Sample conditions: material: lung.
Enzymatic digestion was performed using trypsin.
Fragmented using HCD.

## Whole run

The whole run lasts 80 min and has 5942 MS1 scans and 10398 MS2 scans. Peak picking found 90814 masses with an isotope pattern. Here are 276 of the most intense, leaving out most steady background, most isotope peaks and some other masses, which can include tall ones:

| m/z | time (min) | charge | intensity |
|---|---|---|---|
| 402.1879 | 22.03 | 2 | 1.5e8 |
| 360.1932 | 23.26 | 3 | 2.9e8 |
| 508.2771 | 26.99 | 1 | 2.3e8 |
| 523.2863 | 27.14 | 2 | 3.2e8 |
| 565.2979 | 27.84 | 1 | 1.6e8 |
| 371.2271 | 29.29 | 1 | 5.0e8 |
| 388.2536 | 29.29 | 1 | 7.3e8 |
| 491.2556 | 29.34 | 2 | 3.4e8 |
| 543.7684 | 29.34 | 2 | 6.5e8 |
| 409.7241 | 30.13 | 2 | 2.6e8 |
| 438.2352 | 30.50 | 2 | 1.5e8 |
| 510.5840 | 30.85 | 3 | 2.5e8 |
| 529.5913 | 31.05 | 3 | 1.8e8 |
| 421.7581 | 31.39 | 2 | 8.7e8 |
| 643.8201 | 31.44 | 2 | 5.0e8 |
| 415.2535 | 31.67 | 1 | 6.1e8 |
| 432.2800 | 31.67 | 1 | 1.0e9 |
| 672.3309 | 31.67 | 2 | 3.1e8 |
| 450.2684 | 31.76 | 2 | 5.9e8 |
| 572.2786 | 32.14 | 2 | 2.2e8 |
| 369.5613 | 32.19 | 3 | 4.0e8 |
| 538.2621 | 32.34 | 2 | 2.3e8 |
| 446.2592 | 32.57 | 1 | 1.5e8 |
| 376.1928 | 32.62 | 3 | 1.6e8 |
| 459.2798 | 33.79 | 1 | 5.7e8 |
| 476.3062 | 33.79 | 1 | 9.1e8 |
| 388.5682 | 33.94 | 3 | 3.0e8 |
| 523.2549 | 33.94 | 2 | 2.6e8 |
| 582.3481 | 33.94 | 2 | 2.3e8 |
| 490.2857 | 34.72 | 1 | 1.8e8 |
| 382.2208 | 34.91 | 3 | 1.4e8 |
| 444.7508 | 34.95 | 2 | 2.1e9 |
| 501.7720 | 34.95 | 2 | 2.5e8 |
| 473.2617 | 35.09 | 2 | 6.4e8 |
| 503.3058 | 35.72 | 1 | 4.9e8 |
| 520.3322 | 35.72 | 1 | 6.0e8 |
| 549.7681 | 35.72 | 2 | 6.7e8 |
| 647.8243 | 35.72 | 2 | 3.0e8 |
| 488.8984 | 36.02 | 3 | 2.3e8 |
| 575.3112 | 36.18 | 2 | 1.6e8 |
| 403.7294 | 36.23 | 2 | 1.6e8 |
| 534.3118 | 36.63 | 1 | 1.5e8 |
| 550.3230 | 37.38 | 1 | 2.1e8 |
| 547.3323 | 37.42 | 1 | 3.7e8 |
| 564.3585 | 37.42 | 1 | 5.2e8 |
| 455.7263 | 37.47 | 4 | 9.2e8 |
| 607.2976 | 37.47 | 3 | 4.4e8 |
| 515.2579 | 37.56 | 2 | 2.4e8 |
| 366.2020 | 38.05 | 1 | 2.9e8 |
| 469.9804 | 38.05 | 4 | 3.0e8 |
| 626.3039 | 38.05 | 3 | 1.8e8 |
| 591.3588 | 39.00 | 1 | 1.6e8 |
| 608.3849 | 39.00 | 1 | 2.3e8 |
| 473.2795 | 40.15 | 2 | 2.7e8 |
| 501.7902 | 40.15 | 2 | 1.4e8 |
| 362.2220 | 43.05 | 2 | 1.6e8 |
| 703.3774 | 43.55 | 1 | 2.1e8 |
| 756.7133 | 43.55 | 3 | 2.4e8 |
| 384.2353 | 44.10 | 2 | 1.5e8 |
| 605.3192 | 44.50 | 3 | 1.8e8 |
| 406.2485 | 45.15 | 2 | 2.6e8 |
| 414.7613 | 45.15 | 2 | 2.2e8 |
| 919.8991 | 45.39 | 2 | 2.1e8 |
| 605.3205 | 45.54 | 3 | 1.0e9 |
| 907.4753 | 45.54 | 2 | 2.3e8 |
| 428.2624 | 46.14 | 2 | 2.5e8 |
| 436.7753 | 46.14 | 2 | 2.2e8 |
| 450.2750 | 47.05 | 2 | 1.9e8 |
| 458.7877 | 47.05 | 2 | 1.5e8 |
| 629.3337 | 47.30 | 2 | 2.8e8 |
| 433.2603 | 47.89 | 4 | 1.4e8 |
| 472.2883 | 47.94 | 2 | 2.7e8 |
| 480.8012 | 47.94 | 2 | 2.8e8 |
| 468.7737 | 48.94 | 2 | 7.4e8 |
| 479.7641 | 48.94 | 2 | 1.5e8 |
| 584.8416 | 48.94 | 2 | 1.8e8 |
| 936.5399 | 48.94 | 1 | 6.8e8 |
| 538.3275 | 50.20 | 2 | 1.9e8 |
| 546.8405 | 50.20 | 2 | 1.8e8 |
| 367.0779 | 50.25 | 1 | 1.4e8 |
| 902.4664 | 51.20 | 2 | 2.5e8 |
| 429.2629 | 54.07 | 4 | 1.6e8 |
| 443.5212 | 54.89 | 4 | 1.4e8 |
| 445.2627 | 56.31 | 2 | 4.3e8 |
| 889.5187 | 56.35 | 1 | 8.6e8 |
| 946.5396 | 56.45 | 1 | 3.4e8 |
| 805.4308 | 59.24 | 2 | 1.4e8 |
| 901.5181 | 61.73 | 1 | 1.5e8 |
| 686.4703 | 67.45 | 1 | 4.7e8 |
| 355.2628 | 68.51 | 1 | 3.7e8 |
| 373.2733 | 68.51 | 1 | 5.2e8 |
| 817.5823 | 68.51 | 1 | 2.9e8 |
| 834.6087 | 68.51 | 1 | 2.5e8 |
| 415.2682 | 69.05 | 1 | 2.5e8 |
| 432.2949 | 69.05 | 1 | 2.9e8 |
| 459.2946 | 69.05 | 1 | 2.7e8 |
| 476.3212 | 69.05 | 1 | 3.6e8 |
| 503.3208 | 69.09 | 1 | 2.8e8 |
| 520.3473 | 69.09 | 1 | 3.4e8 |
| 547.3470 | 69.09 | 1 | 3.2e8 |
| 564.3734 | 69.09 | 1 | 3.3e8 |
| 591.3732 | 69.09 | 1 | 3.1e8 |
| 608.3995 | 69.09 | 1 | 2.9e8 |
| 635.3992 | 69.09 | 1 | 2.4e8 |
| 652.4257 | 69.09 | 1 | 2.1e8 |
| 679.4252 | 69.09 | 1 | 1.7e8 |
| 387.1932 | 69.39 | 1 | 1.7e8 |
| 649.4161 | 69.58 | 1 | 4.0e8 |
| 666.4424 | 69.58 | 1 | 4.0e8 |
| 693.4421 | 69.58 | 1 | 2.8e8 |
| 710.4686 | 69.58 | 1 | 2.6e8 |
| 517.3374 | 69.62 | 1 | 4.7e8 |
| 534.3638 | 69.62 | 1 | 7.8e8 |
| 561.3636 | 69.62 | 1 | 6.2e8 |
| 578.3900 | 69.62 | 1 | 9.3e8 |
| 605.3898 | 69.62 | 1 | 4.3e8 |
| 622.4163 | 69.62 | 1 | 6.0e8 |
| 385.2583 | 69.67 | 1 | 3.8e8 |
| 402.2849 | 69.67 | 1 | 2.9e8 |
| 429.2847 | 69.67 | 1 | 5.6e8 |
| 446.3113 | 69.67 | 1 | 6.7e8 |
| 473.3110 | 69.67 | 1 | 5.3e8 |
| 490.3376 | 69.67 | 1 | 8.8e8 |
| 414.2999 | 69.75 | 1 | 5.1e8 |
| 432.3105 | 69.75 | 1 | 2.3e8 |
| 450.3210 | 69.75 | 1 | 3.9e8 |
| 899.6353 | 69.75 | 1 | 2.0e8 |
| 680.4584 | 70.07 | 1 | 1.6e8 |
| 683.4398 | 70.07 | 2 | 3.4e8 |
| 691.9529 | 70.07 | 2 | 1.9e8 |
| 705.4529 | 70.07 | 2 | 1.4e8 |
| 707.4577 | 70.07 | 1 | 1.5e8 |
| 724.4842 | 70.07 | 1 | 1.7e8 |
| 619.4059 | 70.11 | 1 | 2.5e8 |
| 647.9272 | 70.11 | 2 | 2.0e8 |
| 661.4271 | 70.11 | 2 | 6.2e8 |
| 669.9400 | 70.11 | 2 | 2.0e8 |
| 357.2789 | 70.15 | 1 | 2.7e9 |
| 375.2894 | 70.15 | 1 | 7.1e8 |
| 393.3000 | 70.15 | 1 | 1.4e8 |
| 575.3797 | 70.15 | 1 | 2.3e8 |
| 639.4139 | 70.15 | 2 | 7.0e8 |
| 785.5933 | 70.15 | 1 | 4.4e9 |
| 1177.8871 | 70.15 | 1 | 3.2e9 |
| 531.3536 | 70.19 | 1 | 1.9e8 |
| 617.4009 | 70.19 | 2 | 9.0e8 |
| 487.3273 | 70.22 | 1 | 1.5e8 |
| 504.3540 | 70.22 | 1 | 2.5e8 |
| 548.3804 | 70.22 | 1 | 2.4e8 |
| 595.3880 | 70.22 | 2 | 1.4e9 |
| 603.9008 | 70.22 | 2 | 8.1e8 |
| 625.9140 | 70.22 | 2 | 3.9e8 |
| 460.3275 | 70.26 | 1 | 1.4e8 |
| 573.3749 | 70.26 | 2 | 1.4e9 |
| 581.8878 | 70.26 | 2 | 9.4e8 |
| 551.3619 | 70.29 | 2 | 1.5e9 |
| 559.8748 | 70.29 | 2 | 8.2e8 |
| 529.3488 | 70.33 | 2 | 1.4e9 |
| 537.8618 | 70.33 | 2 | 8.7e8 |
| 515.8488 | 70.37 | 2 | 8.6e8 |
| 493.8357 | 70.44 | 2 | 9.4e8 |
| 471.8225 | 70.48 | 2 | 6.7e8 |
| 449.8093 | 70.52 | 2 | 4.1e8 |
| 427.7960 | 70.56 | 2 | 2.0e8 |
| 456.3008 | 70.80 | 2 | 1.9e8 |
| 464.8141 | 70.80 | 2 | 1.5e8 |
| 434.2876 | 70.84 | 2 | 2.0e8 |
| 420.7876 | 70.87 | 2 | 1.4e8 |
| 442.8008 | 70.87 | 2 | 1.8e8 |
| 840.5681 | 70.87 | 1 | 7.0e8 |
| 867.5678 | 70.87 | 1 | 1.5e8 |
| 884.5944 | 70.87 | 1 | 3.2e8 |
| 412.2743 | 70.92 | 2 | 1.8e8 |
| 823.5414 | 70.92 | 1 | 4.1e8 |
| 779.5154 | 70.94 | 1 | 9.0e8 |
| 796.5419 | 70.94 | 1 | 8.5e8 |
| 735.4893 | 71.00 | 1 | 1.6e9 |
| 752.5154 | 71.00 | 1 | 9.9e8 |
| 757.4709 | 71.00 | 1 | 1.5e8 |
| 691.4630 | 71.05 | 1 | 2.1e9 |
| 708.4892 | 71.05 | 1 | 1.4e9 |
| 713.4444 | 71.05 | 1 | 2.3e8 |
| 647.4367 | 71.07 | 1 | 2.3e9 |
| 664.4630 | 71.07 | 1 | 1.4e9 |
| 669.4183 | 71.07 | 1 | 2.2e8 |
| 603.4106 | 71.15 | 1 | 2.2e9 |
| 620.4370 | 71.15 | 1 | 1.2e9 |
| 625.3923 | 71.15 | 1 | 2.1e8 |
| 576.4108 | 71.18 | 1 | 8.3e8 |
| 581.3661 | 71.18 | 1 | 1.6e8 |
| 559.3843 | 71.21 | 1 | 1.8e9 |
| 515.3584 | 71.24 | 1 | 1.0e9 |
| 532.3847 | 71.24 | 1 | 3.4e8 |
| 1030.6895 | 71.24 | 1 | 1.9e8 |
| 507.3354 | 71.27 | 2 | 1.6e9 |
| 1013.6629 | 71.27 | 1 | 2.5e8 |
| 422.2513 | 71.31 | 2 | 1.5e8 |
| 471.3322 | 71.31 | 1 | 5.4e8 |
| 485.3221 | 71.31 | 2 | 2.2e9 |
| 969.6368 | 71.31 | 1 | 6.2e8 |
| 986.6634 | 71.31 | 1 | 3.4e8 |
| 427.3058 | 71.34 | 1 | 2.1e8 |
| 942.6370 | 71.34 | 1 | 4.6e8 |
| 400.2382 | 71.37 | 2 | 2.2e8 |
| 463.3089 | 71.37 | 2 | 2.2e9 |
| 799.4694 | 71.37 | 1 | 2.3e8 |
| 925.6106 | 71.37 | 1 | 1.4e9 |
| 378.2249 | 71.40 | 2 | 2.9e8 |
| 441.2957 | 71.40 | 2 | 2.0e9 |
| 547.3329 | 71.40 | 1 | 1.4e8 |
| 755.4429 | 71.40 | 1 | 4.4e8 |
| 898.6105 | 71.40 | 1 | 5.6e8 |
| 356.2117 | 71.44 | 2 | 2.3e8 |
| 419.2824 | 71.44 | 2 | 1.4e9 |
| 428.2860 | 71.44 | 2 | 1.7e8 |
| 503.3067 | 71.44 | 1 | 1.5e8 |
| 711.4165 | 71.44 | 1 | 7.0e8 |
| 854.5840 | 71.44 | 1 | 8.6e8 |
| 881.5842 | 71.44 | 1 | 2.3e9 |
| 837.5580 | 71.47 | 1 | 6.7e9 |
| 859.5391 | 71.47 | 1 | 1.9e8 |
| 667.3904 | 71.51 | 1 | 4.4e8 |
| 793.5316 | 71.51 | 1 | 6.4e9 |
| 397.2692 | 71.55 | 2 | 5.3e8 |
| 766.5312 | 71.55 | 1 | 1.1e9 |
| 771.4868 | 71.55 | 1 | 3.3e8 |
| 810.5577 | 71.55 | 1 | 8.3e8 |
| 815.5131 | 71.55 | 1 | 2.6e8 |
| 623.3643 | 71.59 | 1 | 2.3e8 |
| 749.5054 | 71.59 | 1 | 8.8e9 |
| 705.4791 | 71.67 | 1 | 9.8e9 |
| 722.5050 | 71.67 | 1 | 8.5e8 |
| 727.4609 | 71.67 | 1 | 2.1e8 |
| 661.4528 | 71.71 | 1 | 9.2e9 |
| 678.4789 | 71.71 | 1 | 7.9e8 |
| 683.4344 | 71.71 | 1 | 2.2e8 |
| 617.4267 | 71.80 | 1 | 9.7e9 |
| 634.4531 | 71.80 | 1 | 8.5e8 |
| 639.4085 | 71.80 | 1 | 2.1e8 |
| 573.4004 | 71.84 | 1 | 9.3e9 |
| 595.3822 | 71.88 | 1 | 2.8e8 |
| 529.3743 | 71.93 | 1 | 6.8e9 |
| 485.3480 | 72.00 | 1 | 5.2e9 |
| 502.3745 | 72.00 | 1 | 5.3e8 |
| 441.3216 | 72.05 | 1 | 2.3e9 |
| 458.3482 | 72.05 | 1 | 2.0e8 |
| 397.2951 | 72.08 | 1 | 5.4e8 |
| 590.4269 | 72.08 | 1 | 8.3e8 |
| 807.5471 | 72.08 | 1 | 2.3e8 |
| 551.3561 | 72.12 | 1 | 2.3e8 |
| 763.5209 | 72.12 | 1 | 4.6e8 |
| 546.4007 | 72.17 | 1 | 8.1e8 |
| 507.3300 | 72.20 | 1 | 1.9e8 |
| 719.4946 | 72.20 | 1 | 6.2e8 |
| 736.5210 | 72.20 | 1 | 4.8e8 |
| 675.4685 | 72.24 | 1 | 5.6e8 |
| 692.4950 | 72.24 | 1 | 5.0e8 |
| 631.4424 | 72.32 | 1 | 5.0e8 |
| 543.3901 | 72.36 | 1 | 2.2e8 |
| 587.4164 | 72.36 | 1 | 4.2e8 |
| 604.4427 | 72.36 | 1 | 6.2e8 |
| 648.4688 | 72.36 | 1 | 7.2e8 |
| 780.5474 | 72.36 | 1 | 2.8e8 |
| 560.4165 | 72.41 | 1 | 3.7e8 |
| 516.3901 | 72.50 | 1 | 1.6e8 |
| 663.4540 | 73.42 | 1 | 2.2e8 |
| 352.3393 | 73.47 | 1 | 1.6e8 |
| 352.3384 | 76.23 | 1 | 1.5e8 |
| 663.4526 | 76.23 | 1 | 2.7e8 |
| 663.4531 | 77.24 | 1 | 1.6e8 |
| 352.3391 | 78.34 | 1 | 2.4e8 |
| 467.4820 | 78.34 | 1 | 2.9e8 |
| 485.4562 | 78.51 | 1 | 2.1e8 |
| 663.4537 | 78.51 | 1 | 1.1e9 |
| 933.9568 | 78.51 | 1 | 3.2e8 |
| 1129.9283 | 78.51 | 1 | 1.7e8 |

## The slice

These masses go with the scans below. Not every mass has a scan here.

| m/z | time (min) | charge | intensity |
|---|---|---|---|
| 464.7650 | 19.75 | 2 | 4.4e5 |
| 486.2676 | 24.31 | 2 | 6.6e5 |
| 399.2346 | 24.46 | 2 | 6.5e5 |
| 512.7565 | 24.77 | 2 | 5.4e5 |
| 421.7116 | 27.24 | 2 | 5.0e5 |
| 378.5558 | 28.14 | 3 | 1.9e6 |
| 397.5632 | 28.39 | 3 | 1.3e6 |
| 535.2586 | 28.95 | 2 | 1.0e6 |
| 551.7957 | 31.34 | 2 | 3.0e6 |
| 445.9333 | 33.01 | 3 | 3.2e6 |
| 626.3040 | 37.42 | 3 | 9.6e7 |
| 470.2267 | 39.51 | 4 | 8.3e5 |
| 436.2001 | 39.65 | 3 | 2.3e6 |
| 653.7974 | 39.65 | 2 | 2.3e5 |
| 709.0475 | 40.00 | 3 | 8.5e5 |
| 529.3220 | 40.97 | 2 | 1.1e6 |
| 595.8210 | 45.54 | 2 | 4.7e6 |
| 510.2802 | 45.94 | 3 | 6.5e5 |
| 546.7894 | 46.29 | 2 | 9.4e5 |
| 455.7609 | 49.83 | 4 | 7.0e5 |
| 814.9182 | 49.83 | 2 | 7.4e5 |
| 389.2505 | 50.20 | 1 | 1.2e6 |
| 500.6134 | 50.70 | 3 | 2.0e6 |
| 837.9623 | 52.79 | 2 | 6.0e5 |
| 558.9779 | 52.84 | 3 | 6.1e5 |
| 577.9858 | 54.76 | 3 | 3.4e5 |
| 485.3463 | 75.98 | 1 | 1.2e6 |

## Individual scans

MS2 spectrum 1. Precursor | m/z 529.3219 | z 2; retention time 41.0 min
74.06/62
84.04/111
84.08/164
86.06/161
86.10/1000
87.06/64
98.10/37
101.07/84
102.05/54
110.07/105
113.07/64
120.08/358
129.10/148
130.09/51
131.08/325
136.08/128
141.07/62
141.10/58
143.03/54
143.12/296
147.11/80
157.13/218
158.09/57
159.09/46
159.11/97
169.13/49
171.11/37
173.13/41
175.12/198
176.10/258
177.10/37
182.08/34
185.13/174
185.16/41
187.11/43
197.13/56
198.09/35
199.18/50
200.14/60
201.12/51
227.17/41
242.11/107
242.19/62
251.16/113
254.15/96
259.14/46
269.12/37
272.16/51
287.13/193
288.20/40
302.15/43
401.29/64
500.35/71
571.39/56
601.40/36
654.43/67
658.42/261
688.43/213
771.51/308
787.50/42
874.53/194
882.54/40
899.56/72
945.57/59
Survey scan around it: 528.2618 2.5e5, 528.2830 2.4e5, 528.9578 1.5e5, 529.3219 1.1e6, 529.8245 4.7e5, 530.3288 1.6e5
Peptide: (cam)-TQLSAVLLR, 85%
Labelled peaks:
m/z 86.10: imm. L/I
m/z 131.08: a(1)
m/z 771.51: y(7)
m/z 658.42: y(6)
m/z 175.12: y(1)
m/z 287.13: b(2)
m/z 84.04: imm. Q-NH3
m/z 254.15: int. LSA-H2O
m/z 101.07: imm. Q
m/z 899.56: y(8)
m/z 500.35: y(4)
m/z 401.29: y(3)
m/z 74.06: imm. T
m/z 158.09: y(1)-NH3
m/z 571.39: y(5)
m/z 272.16: int. LSA
m/z 259.14: a(2)
m/z 882.54: y(8)-NH3
m/z 288.20: y(2)
m/z 269.12: b(2)-H2O

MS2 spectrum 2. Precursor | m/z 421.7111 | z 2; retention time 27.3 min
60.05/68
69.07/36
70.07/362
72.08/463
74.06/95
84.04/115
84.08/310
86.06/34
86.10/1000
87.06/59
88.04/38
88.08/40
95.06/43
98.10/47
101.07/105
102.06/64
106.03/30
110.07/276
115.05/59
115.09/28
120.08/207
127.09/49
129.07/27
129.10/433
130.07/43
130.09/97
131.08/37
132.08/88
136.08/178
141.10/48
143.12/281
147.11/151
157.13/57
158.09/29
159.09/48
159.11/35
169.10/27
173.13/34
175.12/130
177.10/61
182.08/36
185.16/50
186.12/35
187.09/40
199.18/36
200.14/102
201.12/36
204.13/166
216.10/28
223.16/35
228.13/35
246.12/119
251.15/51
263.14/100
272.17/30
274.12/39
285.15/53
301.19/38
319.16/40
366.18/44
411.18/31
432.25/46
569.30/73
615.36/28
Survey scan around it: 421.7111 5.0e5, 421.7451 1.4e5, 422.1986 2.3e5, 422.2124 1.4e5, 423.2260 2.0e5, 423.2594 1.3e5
Peptide: SWHLDGK, 70%
Labelled peaks:
m/z 86.10: imm. L/I
m/z 129.10: y(1)-H2O
m/z 84.08: imm. K-NH3
m/z 110.07: imm. H
m/z 204.13: y(2)
m/z 147.11: y(1)
m/z 246.12: a(2)
m/z 130.09: y(1)-NH3
m/z 569.30: y(5)
m/z 60.05: a(1)
m/z 285.15: y(5)++
m/z 159.09: imm. W
m/z 432.25: y(4)
m/z 366.18: int. HLD
m/z 319.16: y(3)
m/z 274.12: b(2)
m/z 88.04: imm. D
m/z 186.12: y(2)-H2O
m/z 411.18: b(3)

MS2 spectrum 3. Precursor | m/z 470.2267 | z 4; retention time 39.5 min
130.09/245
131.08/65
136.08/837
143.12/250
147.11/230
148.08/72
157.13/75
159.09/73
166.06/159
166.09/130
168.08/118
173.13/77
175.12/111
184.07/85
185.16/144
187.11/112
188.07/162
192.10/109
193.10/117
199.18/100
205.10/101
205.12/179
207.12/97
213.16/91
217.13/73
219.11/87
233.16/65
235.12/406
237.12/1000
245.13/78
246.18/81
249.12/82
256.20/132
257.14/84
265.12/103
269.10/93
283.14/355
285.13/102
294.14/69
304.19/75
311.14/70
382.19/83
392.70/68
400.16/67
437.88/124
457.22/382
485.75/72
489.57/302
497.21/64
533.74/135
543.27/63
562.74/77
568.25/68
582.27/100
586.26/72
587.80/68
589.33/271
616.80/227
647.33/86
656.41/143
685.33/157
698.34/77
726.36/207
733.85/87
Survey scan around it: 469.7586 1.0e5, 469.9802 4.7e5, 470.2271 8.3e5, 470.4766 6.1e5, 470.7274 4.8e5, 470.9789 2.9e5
Peptide: TYFPHFDVSHGSAQ(deam)VKG, 45%
Labelled peaks:
m/z 237.12: a(2)
m/z 136.08: imm. Y
m/z 457.22: y(13)+++
m/z 489.57: y(14)+++
m/z 616.80: y(12)++
m/z 685.33: y(13)++
m/z 187.11: y(2)-NH3
m/z 265.12: b(2)
m/z 733.85: y(14)++
m/z 647.33: y(7)
m/z 382.19: int. FPH
m/z 485.75: y(10)++
m/z 392.70: y(8)++
m/z 400.16: int. HFD
m/z 497.21: int. PHFD
m/z 543.27: y(11)++

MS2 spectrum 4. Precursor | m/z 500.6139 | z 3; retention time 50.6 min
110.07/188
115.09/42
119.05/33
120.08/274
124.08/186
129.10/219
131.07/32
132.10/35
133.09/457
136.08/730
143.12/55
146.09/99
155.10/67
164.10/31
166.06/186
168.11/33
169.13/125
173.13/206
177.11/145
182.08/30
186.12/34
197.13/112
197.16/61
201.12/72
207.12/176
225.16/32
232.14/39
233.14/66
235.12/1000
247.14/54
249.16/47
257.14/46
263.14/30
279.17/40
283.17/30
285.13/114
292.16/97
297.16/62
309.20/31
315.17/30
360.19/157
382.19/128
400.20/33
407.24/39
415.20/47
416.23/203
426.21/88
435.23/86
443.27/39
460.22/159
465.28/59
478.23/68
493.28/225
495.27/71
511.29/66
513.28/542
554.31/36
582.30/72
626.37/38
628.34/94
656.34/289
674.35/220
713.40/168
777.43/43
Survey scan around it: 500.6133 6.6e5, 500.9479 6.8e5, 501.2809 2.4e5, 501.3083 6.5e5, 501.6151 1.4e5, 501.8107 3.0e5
Peptide: EGKPVYISLPHFL, 99%
Labelled peaks:
m/z 136.08: imm. Y
m/z 513.28: y(4)
m/z 656.34: b(6)-H2O
m/z 120.08: imm. F
m/z 493.28: b(5)-H2O
m/z 674.35: b(6)
m/z 416.23: y(3)
m/z 110.07: imm. H
m/z 713.40: y(6)
m/z 360.19: int. PVY
m/z 382.19: int. PHF
m/z 435.23: int. SLPH
m/z 495.27: y(8)++
m/z 511.29: b(5)
m/z 297.16: b(3)-H2O
m/z 247.14: b(5)-H2O++
m/z 279.17: y(2)
m/z 626.37: y(5)
m/z 132.10: y(1)
m/z 283.17: int. GKP
m/z 315.17: b(3)

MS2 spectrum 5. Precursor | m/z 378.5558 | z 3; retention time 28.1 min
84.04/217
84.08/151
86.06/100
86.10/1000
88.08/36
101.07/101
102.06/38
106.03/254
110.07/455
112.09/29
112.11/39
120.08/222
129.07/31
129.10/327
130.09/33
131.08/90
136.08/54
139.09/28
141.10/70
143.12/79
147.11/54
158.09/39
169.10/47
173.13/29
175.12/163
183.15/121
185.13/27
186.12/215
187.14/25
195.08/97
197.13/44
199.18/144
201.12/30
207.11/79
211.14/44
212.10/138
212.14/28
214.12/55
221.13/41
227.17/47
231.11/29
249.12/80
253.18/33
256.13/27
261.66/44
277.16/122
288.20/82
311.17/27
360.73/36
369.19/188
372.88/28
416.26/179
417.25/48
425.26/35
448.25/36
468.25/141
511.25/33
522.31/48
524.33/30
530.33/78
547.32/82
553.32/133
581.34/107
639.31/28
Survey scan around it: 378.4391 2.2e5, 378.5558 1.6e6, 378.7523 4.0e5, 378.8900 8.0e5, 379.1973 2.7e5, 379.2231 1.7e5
Peptide: RPDVLHQLR, 99%
Labelled peaks:
m/z 86.10: imm. L/I
m/z 110.07: imm. H
m/z 84.04: imm. Q-NH3
m/z 369.19: b(3)
m/z 416.26: y(3)
m/z 175.12: y(1)
m/z 468.25: b(4)
m/z 553.32: y(4)
m/z 277.16: y(4)++
m/z 581.34: b(5)
m/z 101.07: imm. Q
m/z 288.20: y(2)
m/z 158.09: y(1)-NH3
m/z 112.09: imm. R-NH3
m/z 372.88: p-NH3+++

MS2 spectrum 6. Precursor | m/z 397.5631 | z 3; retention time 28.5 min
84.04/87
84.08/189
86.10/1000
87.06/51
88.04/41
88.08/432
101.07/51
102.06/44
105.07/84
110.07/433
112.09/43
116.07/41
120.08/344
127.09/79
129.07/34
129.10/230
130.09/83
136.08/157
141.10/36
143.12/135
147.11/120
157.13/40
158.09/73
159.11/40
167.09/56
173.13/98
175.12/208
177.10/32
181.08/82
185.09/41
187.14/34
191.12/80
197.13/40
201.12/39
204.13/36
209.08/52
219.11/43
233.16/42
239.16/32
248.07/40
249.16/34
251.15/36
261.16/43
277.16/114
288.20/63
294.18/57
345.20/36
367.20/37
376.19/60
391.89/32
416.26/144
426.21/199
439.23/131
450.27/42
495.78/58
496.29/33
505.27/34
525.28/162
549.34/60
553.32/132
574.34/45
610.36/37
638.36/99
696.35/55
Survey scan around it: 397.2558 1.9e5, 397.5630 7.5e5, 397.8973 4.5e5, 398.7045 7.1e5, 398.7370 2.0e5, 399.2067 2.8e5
Peptide: (cam)-RPDVLHQLR, 50%; or RPD(cam)VLHQLR, 10%
The fragments leave the site open.
Labelled peaks (top candidate):
m/z 86.10: imm. L/I
m/z 110.07: imm. H
m/z 175.12: y(1)
m/z 426.21: b(3)
m/z 525.28: b(4)
m/z 416.26: y(3)
m/z 553.32: y(4)
m/z 277.16: y(4)++
m/z 638.36: b(5)
m/z 84.04: imm. Q-NH3
m/z 158.09: y(1)-NH3
m/z 288.20: y(2)
m/z 101.07: imm. Q
m/z 112.09: imm. R-NH3
m/z 88.04: imm. D
m/z 610.36: a(5)
m/z 251.15: int. LH
m/z 391.89: p-NH3+++

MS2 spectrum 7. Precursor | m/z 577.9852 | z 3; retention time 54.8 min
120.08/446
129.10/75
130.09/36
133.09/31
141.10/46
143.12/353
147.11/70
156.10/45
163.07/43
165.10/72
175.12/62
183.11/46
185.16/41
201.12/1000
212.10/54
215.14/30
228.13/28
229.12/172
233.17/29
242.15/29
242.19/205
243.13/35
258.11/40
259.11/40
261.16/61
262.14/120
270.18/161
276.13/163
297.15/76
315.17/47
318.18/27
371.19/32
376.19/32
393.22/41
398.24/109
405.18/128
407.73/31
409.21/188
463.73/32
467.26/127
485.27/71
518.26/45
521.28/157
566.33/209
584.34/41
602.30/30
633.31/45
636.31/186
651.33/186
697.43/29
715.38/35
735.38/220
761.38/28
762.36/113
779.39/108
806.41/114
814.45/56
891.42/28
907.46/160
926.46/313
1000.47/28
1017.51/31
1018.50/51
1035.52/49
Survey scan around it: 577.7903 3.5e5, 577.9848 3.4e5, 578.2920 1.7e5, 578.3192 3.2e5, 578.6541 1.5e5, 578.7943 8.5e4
Peptide: (cam)-IVQSVIQTAVDQFAR, 70%
Labelled peaks:
m/z 120.08: imm. F
m/z 143.12: a(1)
m/z 735.38: y(6)
m/z 566.33: b(5)-H2O
m/z 242.19: a(2)
m/z 636.31: y(5)
m/z 276.13: int. QF
m/z 270.18: b(2)
m/z 907.46: y(8)
m/z 521.28: y(4)
m/z 467.26: b(4)-H2O
m/z 806.41: y(7)
m/z 398.24: b(3)
m/z 297.15: int. VQS-H2O
m/z 485.27: b(4)
m/z 175.12: y(1)
m/z 1035.52: y(9)
m/z 315.17: int. VQS
m/z 518.26: y(9)++
m/z 584.34: b(5)
m/z 393.22: y(3)
m/z 1017.51: y(9)-H2O
m/z 697.43: b(6)
m/z 242.15: int. IQ
m/z 228.13: int. VQ

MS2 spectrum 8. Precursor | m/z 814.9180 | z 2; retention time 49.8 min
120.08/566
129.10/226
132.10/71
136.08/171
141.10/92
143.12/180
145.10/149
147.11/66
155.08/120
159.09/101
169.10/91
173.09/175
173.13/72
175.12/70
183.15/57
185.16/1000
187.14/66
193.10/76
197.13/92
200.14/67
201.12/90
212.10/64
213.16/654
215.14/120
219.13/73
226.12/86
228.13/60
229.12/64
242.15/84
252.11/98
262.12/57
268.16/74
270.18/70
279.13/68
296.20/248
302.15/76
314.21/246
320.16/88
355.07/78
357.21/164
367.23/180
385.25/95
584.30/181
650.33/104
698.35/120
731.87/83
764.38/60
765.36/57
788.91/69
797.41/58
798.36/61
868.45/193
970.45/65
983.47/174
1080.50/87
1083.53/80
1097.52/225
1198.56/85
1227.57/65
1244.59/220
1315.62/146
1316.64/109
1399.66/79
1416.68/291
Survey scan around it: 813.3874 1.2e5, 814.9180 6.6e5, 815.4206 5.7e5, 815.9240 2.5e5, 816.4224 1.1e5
Peptide: VITAFNDGLNHLDSL, 99%
Labelled peaks:
m/z 185.16: a(2)
m/z 213.16: b(2)
m/z 120.08: imm. F
m/z 1416.68: y(13)
m/z 296.20: b(3)-H2O
m/z 314.21: b(3)
m/z 1097.52: y(10)
m/z 1244.59: y(11)
m/z 868.45: y(8)
m/z 584.30: y(5)
m/z 367.23: b(4)-H2O
m/z 173.09: int. TA
m/z 983.47: y(9)
m/z 145.10: int. TA-CO
m/z 1315.62: y(12)
m/z 155.08: int. TA-H2O
m/z 698.35: y(6)
m/z 215.14: int. IT
m/z 252.11: int. NH
m/z 385.25: b(4)
m/z 197.13: int. IT-H2O
m/z 201.12: y(2)-H2O
m/z 320.16: int. TAF
m/z 1080.50: y(10)-NH3
m/z 1399.66: y(13)-NH3
m/z 302.15: int. TAF-H2O
m/z 219.13: y(2)
m/z 132.10: y(1)
m/z 200.14: int. LN-CO
m/z 187.14: int. IT-CO
m/z 1227.57: y(11)-NH3
m/z 229.12: int. LD
m/z 228.13: int. LN
m/z 262.12: int. FN

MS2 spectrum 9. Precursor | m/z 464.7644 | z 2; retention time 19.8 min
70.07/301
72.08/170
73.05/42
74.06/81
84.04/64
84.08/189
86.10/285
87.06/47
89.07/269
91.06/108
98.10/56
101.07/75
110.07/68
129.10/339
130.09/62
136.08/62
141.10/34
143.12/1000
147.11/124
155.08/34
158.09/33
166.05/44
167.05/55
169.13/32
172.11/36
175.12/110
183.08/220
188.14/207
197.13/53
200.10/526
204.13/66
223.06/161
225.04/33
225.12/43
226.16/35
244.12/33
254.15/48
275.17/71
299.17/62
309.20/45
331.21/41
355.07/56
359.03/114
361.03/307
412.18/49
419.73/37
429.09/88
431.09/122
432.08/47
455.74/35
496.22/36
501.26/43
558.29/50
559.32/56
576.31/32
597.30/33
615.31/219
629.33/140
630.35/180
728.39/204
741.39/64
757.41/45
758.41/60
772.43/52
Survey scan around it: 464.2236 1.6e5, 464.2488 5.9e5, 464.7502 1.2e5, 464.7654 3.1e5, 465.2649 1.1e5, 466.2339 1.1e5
Peptide: (cam)-LQAAGNAVK, 75%
Labelled peaks:
m/z 143.12: a(1)
m/z 200.10: int. AAG
m/z 129.10: y(1)-H2O
m/z 86.10: imm. L/I
m/z 84.08: imm. K-NH3
m/z 630.35: y(7)
m/z 72.08: imm. V
m/z 147.11: y(1)
m/z 101.07: imm. Q
m/z 84.04: imm. Q-NH3
m/z 741.39: y(8)-NH3
m/z 130.09: y(1)-NH3
m/z 299.17: b(2)
m/z 758.41: y(8)
m/z 559.32: y(6)
m/z 87.06: imm. N

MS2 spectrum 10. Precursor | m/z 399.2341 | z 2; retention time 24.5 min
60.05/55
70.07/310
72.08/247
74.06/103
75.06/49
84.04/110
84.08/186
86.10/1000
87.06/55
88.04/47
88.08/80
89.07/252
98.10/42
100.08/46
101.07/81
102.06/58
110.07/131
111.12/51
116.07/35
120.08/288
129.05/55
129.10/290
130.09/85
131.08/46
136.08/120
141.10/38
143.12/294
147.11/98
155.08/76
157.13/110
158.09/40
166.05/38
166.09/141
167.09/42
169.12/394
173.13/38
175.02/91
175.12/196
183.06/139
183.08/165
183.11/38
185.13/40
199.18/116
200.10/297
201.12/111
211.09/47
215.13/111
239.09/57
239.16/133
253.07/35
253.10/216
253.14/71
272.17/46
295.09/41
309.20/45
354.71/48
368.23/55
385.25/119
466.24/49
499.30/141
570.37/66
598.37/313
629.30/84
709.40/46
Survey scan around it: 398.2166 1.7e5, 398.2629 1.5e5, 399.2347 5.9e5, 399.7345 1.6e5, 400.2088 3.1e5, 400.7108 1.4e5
Peptide: AQVNPLR, 95%
Labelled peaks:
m/z 86.10: imm. L/I
m/z 598.37: y(5)
m/z 70.07: imm. P
m/z 200.10: b(2)
m/z 72.08: imm. V
m/z 175.12: y(1)
m/z 183.08: b(2)-NH3
m/z 499.30: y(4)
m/z 385.25: y(3)
m/z 84.04: imm. Q-NH3
m/z 101.07: imm. Q
m/z 368.23: y(3)-NH3
m/z 87.06: imm. N
m/z 709.40: y(6)-NH3
m/z 158.09: y(1)-NH3

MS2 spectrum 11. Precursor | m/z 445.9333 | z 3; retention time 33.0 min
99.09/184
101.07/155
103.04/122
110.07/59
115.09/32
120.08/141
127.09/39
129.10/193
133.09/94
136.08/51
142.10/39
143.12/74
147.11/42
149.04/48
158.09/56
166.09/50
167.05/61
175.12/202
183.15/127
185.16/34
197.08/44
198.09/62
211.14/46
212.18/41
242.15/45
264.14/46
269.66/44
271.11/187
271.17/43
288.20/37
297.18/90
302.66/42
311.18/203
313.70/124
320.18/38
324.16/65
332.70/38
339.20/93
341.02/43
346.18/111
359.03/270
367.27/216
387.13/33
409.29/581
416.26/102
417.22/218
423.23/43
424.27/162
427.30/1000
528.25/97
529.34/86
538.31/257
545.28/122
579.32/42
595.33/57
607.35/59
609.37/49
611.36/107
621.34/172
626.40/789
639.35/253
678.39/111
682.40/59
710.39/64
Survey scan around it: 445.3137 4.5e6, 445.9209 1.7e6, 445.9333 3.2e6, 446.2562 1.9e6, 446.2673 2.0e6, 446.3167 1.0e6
Peptide: (cam)-RPLNTAPIQLR, 65%
Labelled peaks:
m/z 626.40: y(5)
m/z 538.31: b(4)
m/z 639.35: b(5)
m/z 175.12: y(1)
m/z 621.34: b(5)-H2O
m/z 424.27: b(3)
m/z 101.07: imm. Q
m/z 313.70: y(5)++
m/z 611.36: a(5)
m/z 416.26: y(3)
m/z 339.20: int. PIQ
m/z 529.34: y(4)
m/z 710.39: b(6)
m/z 682.40: a(6)
m/z 158.09: y(1)-NH3
m/z 609.37: y(5)-NH3
m/z 269.66: b(4)++
m/z 271.17: y(2)-NH3
m/z 320.18: b(5)++
m/z 288.20: y(2)

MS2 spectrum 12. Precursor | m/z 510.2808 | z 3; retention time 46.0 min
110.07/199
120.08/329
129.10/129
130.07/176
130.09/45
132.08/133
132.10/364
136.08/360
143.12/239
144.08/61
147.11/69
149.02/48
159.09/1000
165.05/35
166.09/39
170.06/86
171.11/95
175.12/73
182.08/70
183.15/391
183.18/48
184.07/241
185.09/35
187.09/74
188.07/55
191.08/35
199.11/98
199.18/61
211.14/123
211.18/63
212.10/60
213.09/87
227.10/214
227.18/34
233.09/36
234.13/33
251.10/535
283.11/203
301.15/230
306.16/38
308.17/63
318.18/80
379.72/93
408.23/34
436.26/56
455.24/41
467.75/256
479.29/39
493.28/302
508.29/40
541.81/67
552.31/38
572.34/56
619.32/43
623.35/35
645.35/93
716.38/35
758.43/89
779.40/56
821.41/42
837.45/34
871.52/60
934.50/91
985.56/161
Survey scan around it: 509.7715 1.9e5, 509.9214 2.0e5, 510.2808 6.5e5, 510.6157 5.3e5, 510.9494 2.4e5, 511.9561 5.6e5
Peptide: AVVHTHLLNPEWL, 99%
Labelled peaks:
m/z 159.09: imm. W
m/z 132.10: y(1)
m/z 493.28: b(9)++
m/z 143.12: a(2)
m/z 110.07: imm. H
m/z 985.56: b(9)
m/z 171.11: b(2)
m/z 645.35: b(6)
m/z 379.72: b(7)++
m/z 758.43: b(7)
m/z 318.18: y(2)
m/z 541.81: b(10)++
m/z 871.52: b(8)
m/z 436.26: b(8)++
m/z 508.29: b(5)

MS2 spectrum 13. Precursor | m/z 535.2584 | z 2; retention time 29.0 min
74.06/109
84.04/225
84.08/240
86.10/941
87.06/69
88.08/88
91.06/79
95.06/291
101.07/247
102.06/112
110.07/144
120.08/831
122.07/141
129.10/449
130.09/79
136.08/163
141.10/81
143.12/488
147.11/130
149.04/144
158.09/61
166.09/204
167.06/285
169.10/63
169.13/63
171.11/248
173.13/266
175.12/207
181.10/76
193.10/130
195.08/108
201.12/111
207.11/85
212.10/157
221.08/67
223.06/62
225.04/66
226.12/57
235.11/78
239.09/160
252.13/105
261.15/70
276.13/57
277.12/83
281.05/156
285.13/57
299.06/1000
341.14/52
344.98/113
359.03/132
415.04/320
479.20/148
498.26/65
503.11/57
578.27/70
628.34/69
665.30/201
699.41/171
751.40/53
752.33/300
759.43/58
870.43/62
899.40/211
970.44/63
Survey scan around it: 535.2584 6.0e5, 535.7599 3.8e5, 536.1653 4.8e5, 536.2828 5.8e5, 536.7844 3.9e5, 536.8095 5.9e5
Peptide: VAFSSVSC(cam)GR, 99%
Labelled peaks:
m/z 120.08: imm. F
m/z 143.12: a(2)
m/z 752.33: y(7)
m/z 171.11: b(2)
m/z 899.40: y(8)
m/z 175.12: y(1)
m/z 665.30: y(6)
m/z 479.20: y(4)
m/z 578.27: y(5)
m/z 970.44: y(9)
m/z 158.09: y(1)-NH3

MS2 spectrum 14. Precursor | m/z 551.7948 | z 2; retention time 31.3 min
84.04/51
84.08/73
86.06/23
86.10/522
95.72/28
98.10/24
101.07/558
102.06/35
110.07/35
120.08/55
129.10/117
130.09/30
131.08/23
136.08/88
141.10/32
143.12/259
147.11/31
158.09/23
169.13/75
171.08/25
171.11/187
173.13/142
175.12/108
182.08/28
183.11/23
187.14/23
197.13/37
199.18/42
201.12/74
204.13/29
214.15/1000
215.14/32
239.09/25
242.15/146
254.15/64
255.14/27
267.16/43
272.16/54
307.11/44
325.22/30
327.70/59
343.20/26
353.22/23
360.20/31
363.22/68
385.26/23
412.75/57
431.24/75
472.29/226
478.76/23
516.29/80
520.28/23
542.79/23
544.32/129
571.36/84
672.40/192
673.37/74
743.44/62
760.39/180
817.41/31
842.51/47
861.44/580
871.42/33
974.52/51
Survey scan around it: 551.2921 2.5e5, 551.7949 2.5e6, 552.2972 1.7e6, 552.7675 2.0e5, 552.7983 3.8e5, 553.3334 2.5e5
Peptide: (cam)-ALTSELANAR, 85%
Labelled peaks:
m/z 214.15: a(2)
m/z 861.44: y(8)
m/z 101.07: a(1)
m/z 86.10: imm. L/I
m/z 760.39: y(7)
m/z 242.15: b(2)
m/z 544.32: y(5)
m/z 175.12: y(1)
m/z 431.24: y(4)
m/z 84.04: imm. E-H2O
m/z 974.52: y(9)
m/z 197.13: int. LT-H2O
m/z 102.06: imm. E
m/z 215.14: int. LT
m/z 360.20: y(3)
m/z 343.20: b(3)
m/z 158.09: y(1)-NH3
m/z 542.79: p-H2O++
m/z 187.14: int. LT-CO
m/z 478.76: y(9)-H2O++

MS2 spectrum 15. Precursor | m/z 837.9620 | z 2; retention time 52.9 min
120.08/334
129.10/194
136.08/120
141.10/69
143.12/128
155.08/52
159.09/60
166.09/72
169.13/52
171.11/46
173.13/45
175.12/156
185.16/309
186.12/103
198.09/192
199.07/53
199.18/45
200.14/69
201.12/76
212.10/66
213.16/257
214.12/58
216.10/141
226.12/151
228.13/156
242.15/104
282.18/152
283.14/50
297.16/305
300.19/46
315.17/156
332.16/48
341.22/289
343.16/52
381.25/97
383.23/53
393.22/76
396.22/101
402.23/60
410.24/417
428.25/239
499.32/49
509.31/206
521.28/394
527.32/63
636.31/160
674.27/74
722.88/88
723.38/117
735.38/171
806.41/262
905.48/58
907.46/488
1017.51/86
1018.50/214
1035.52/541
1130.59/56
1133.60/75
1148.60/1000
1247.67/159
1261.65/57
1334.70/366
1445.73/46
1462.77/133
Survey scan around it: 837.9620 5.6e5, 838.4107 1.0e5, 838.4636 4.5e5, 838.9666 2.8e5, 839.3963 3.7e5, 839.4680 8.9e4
Peptide: IVQSVIQTAVDQFAR, 99%
Labelled peaks:
m/z 1148.60: y(10)
m/z 1035.52: y(9)
m/z 907.46: y(8)
m/z 410.24: b(4)-H2O
m/z 521.28: y(4)
m/z 1334.70: y(12)
m/z 120.08: imm. F
m/z 185.16: a(2)
m/z 297.16: int. VQS-H2O
m/z 341.22: b(3)
m/z 806.41: y(7)
m/z 213.16: b(2)
m/z 428.25: b(4)
m/z 1018.50: y(9)-NH3
m/z 509.31: b(5)-H2O
m/z 198.09: int. QS-H2O
m/z 735.38: y(6)
m/z 636.31: y(5)
m/z 1247.67: y(11)
m/z 175.12: y(1)
m/z 315.17: int. VQS
m/z 228.13: int. VQ
m/z 282.18: int. SVI-H2O
m/z 216.10: int. QS
m/z 1462.77: y(13)
m/z 143.12: int. AV-CO
m/z 723.38: y(13)-H2O++ isotope
m/z 242.15: int. IQ
m/z 722.88: y(13)-H2O++
m/z 1017.51: y(9)-H2O
m/z 393.22: y(3)
m/z 200.14: int. VQ-CO
m/z 527.32: b(5)
m/z 1130.59: y(10)-H2O
m/z 343.16: int. VDQ
m/z 499.32: a(5)
m/z 300.19: int. SVI
m/z 1445.73: y(13)-NH3
m/z 171.11: int. AV

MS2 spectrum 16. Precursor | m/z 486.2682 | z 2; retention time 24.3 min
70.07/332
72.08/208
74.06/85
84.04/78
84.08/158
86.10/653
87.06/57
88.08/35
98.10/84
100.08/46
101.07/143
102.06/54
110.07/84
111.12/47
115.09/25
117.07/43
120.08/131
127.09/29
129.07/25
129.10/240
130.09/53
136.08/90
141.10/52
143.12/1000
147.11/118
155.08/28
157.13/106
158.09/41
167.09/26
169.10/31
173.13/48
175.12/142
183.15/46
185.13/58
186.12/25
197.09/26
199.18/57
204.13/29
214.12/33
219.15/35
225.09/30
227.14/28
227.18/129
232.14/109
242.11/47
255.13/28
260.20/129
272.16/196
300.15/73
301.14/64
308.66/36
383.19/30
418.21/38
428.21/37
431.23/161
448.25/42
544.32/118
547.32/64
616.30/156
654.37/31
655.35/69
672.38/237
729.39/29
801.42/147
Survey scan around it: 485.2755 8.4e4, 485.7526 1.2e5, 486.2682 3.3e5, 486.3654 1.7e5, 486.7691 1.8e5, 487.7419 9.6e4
Peptide: (cam)-LEQLGAQR, 85%
Labelled peaks:
m/z 143.12: a(1)
m/z 86.10: imm. L/I
m/z 672.38: y(6)
m/z 272.16: a(2)
m/z 431.23: y(4)
m/z 801.42: y(7)
m/z 101.07: imm. Q
m/z 175.12: y(1)
m/z 544.32: y(5)
m/z 84.04: imm. E-H2O
m/z 300.15: b(2)
m/z 655.35: y(6)-NH3
m/z 102.06: imm. E
m/z 158.09: y(1)-NH3
m/z 428.21: b(3)
m/z 129.07: int. GA

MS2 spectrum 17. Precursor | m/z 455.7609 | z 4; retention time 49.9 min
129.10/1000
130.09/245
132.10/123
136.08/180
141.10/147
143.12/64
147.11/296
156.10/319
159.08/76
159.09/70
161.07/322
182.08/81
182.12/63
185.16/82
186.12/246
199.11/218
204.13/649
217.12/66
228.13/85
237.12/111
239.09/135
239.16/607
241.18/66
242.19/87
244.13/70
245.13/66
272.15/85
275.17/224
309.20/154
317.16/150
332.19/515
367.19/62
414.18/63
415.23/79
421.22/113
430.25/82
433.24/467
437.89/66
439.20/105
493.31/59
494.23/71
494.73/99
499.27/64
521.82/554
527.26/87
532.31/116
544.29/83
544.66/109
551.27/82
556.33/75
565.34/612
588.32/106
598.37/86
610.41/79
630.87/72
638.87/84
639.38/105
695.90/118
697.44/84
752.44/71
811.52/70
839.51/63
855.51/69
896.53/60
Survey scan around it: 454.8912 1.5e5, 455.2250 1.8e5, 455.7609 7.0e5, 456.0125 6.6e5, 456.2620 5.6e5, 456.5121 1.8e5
Peptide: (cam)-MKLNFSGLRALVTGAGK, 85%
Labelled peaks:
m/z 129.10: y(1)-H2O
m/z 204.13: y(2)
m/z 565.34: y(12)++
m/z 521.82: y(11)++
m/z 332.19: y(4)
m/z 433.24: y(5)
m/z 161.07: a(1)
m/z 147.11: y(1)
m/z 186.12: y(2)-H2O
m/z 130.09: y(1)-NH3
m/z 275.17: y(3)
m/z 317.16: b(2)
m/z 695.90: y(14)++
m/z 532.31: y(6)
m/z 544.66: y(16)+++
m/z 588.32: b(10)++
m/z 639.38: y(13)++ isotope
m/z 242.19: int. KL
m/z 527.26: b(4)-NH3
m/z 228.13: int. LN
m/z 638.87: y(13)++
m/z 544.29: b(4)
m/z 430.25: b(3)
m/z 415.23: y(5)-H2O
m/z 159.08: int. TG
m/z 556.33: y(12)-H2O++
m/z 752.44: y(15)++
m/z 855.51: y(9)-NH3
m/z 217.12: y(5)++
m/z 493.31: y(10)++

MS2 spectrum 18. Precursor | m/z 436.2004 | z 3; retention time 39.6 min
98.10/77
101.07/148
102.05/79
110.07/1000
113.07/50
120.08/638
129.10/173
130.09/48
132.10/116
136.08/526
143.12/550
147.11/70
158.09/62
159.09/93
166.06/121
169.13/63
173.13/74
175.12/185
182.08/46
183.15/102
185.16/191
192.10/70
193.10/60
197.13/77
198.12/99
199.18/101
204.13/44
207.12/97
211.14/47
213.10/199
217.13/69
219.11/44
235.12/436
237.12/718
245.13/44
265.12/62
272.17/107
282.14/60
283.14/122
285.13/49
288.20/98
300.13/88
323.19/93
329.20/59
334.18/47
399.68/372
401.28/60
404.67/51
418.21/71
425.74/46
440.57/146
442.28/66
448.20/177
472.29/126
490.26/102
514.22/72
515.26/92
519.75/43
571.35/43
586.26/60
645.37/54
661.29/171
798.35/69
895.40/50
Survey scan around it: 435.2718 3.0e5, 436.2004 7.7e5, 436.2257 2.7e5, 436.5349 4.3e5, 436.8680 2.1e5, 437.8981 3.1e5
Peptide: TYFPHFDVSHG, 99%
Labelled peaks:
m/z 110.07: imm. H
m/z 237.12: a(2)
m/z 120.08: imm. F
m/z 136.08: imm. Y
m/z 235.12: int. PH
m/z 399.68: y(7)++
m/z 213.10: y(2)
m/z 448.20: y(8)++
m/z 661.29: y(6)
m/z 207.12: int. PH-CO
m/z 300.13: y(3)
m/z 514.22: y(5)
m/z 217.13: int. FP-CO
m/z 798.35: y(7)
m/z 265.12: b(2)
m/z 895.40: y(8)
m/z 285.13: int. HF
m/z 245.13: int. FP

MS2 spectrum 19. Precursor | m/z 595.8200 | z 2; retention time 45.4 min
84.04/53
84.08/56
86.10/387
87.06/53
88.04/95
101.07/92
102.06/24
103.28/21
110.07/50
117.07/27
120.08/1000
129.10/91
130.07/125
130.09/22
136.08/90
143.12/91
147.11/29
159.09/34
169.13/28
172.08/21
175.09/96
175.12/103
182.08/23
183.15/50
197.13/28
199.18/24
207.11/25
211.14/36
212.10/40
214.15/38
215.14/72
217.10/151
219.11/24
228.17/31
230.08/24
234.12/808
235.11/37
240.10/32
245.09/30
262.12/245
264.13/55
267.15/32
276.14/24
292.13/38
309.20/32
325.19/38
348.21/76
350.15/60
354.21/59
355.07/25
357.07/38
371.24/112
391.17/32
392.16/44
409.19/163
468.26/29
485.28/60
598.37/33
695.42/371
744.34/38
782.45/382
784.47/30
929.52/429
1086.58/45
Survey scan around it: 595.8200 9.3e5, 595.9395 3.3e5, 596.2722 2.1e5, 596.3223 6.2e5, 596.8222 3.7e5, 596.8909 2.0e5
Peptide: NFFSPLNPVR, 99%
Labelled peaks:
m/z 120.08: imm. F
m/z 234.12: a(2)
m/z 929.52: y(8)
m/z 86.10: imm. L/I
m/z 782.45: y(7)
m/z 695.42: y(6)
m/z 262.12: b(2)
m/z 409.19: b(3)
m/z 217.10: int. FS-H2O
m/z 371.24: y(3)
m/z 175.12: y(1)
m/z 348.21: y(6)++
m/z 485.28: y(4)
m/z 354.21: y(3)-NH3
m/z 87.06: a(1)
m/z 183.15: int. PL-CO
m/z 392.16: b(3)-NH3
m/z 212.10: int. NP
m/z 325.19: int. PLN
m/z 235.11: int. FS
m/z 211.14: int. PL
m/z 598.37: y(5)
m/z 391.17: b(3)-H2O
m/z 245.09: b(2)-NH3
m/z 468.26: y(4)-NH3
m/z 197.13: int. PV
m/z 169.13: int. PV-CO
m/z 207.11: int. FS-CO

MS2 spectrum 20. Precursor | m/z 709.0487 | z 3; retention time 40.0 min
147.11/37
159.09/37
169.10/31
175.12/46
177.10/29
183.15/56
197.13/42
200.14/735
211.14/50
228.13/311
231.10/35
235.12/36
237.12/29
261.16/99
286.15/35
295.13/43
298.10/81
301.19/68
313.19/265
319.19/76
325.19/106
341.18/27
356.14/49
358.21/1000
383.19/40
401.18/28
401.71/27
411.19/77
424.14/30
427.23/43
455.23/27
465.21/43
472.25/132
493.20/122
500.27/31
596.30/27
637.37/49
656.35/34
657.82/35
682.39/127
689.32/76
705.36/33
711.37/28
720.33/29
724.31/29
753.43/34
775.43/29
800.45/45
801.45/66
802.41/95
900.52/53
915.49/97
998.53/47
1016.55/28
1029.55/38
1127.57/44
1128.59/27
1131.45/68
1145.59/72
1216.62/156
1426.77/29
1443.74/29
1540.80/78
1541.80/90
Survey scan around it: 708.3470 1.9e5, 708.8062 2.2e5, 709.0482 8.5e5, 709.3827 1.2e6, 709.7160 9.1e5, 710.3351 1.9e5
Peptide: PEEHPVLLTEAPLNPKANR, 99%
Labelled peaks:
m/z 1216.62: b(11)
m/z 493.20: b(4)
m/z 915.49: b(8)
m/z 802.41: b(7)
m/z 1541.80: b(14) isotope
m/z 1540.80: b(14)
m/z 689.32: b(6)
m/z 1145.59: b(10)
m/z 356.14: b(3)
m/z 998.53: b(9)-H2O
m/z 175.12: y(1)
m/z 1127.57: b(10)-H2O
m/z 465.21: a(4)
m/z 1426.77: b(13)
m/z 1016.55: b(9)
m/z 401.71: b(7)++

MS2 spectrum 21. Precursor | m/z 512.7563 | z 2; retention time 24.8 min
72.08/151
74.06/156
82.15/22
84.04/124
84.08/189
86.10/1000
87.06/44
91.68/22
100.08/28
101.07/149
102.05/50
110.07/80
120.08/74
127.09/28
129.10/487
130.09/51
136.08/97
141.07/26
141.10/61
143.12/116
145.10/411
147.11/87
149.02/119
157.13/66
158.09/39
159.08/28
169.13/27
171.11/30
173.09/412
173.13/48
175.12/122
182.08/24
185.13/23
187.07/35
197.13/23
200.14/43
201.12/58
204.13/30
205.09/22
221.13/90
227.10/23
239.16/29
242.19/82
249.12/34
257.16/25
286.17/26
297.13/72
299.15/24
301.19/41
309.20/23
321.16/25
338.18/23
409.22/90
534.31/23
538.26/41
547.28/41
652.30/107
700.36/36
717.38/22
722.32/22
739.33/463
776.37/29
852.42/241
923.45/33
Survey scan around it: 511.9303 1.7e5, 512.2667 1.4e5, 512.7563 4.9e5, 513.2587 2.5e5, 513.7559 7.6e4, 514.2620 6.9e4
Peptide: TAISNEAYR, 99%
Labelled peaks:
m/z 86.10: imm. L/I
m/z 739.33: y(6)
m/z 173.09: b(2)
m/z 145.10: a(2)
m/z 852.42: y(7)
m/z 74.06: a(1)
m/z 84.04: imm. E-H2O
m/z 175.12: y(1)
m/z 652.30: y(5)
m/z 136.08: imm. Y
m/z 409.22: y(3)
m/z 157.13: int. AI-CO
m/z 201.12: int. IS
m/z 102.05: imm. E
m/z 173.13: int. IS-CO
m/z 87.06: imm. N
m/z 538.26: y(4)
m/z 158.09: y(1)-NH3
m/z 923.45: y(8)
m/z 286.17: b(3)
m/z 321.16: y(2)-NH3
m/z 338.18: y(2)
m/z 185.13: int. AI
m/z 722.32: y(6)-NH3

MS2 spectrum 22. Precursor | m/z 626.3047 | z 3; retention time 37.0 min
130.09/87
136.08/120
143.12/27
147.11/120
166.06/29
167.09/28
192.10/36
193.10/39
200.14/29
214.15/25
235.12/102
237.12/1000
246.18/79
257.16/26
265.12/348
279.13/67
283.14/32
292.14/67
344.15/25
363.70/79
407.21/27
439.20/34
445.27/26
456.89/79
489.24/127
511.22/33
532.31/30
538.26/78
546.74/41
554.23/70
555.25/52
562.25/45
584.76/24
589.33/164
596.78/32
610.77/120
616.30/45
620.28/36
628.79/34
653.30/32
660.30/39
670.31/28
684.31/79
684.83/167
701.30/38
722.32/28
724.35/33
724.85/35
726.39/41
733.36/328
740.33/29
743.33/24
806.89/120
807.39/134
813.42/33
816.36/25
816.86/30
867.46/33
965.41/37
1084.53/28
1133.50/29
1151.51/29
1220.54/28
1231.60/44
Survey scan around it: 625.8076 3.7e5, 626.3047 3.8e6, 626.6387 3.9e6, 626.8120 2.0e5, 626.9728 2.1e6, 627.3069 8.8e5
Peptide: TYFPHFDVSGHSAQVKG, 50%; or TYFPHFDVSHGSAQVKG, 25%
Two adjacent residues could be the other way round.
Labelled peaks (top candidate):
m/z 237.12: a(2)
m/z 265.12: b(2)
m/z 733.36: y(14)++
m/z 684.83: y(13)++
m/z 589.33: y(6)
m/z 807.39: y(15)++ isotope
m/z 489.24: y(14)+++
m/z 136.08: imm. Y
m/z 806.89: y(15)++
m/z 235.12: int. PH
m/z 363.70: y(7)++
m/z 538.26: y(15)+++
m/z 616.30: y(12)++
m/z 1231.60: y(12)
m/z 726.39: y(7)
m/z 724.85: y(14)-NH3++
m/z 724.35: y(14)-H2O++
m/z 1133.50: b(10)-H2O
m/z 1151.51: b(10)
m/z 1084.53: y(11)

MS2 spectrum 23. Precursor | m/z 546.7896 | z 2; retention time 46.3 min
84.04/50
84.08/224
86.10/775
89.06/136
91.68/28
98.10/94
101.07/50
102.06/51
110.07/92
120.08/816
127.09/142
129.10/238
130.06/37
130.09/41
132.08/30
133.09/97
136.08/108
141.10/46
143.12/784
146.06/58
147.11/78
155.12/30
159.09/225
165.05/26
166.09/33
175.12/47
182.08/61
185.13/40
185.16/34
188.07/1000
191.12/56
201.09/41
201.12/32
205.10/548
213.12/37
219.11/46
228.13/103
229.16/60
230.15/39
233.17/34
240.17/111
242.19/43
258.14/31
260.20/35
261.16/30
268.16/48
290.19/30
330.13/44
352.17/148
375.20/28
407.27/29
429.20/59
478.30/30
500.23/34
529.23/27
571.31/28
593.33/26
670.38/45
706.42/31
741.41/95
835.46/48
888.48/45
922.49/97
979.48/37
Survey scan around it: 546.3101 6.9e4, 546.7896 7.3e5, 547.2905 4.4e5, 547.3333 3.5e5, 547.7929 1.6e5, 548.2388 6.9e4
Peptide: LKAEEVAFW, 99%
Labelled peaks:
m/z 120.08: imm. F
m/z 86.10: imm. L/I
m/z 205.10: y(1)
m/z 159.09: imm. W
m/z 84.08: imm. K-NH3
m/z 352.17: y(2)
m/z 741.41: b(7)
m/z 429.20: int. AEEV
m/z 102.06: imm. E
m/z 84.04: imm. E-H2O
m/z 888.48: b(8)
m/z 670.38: b(6)
m/z 330.13: int. AEE
m/z 242.19: b(2)
m/z 979.48: y(8)
m/z 213.12: b(4)-NH3++
m/z 571.31: b(5)

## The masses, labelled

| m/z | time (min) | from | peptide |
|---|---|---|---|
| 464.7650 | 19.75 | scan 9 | (cam)-LQAAGNAVK (uncertain) |
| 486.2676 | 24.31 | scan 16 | (cam)-LEQLGAQR |
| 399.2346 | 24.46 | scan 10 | AQVNPLR |
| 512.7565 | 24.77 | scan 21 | TAISNEAYR |
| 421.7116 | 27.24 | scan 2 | SWHLDGK (uncertain) |
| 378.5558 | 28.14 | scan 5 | RPDVLHQLR |
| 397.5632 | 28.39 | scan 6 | (cam)-RPDVLHQLR (only a guess) |
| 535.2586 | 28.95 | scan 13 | VAFSSVSC(cam)GR |
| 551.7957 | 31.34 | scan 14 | (cam)-ALTSELANAR |
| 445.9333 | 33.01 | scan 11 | (cam)-RPLNTAPIQLR (uncertain) |
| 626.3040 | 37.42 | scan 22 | TYFPHFDVSGHSAQVKG (only a guess) |
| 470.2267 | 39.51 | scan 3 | TYFPHFDVSHGSAQ(deam)VKG (only a guess) |
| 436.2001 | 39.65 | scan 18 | TYFPHFDVSHG |
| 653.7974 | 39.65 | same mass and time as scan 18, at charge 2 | TYFPHFDVSHG |
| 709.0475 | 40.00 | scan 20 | PEEHPVLLTEAPLNPKANR |
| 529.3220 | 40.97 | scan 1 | (cam)-TQLSAVLLR |
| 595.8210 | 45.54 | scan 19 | NFFSPLNPVR |
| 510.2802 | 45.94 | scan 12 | AVVHTHLLNPEWL |
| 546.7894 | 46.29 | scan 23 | LKAEEVAFW |
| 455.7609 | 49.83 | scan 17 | (cam)-MKLNFSGLRALVTGAGK |
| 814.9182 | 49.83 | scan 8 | VITAFNDGLNHLDSL |
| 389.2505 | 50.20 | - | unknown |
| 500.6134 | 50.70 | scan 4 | EGKPVYISLPHFL |
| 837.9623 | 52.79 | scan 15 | IVQSVIQTAVDQFAR |
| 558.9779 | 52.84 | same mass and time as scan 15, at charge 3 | IVQSVIQTAVDQFAR |
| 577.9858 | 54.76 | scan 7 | (cam)-IVQSVIQTAVDQFAR (uncertain) |
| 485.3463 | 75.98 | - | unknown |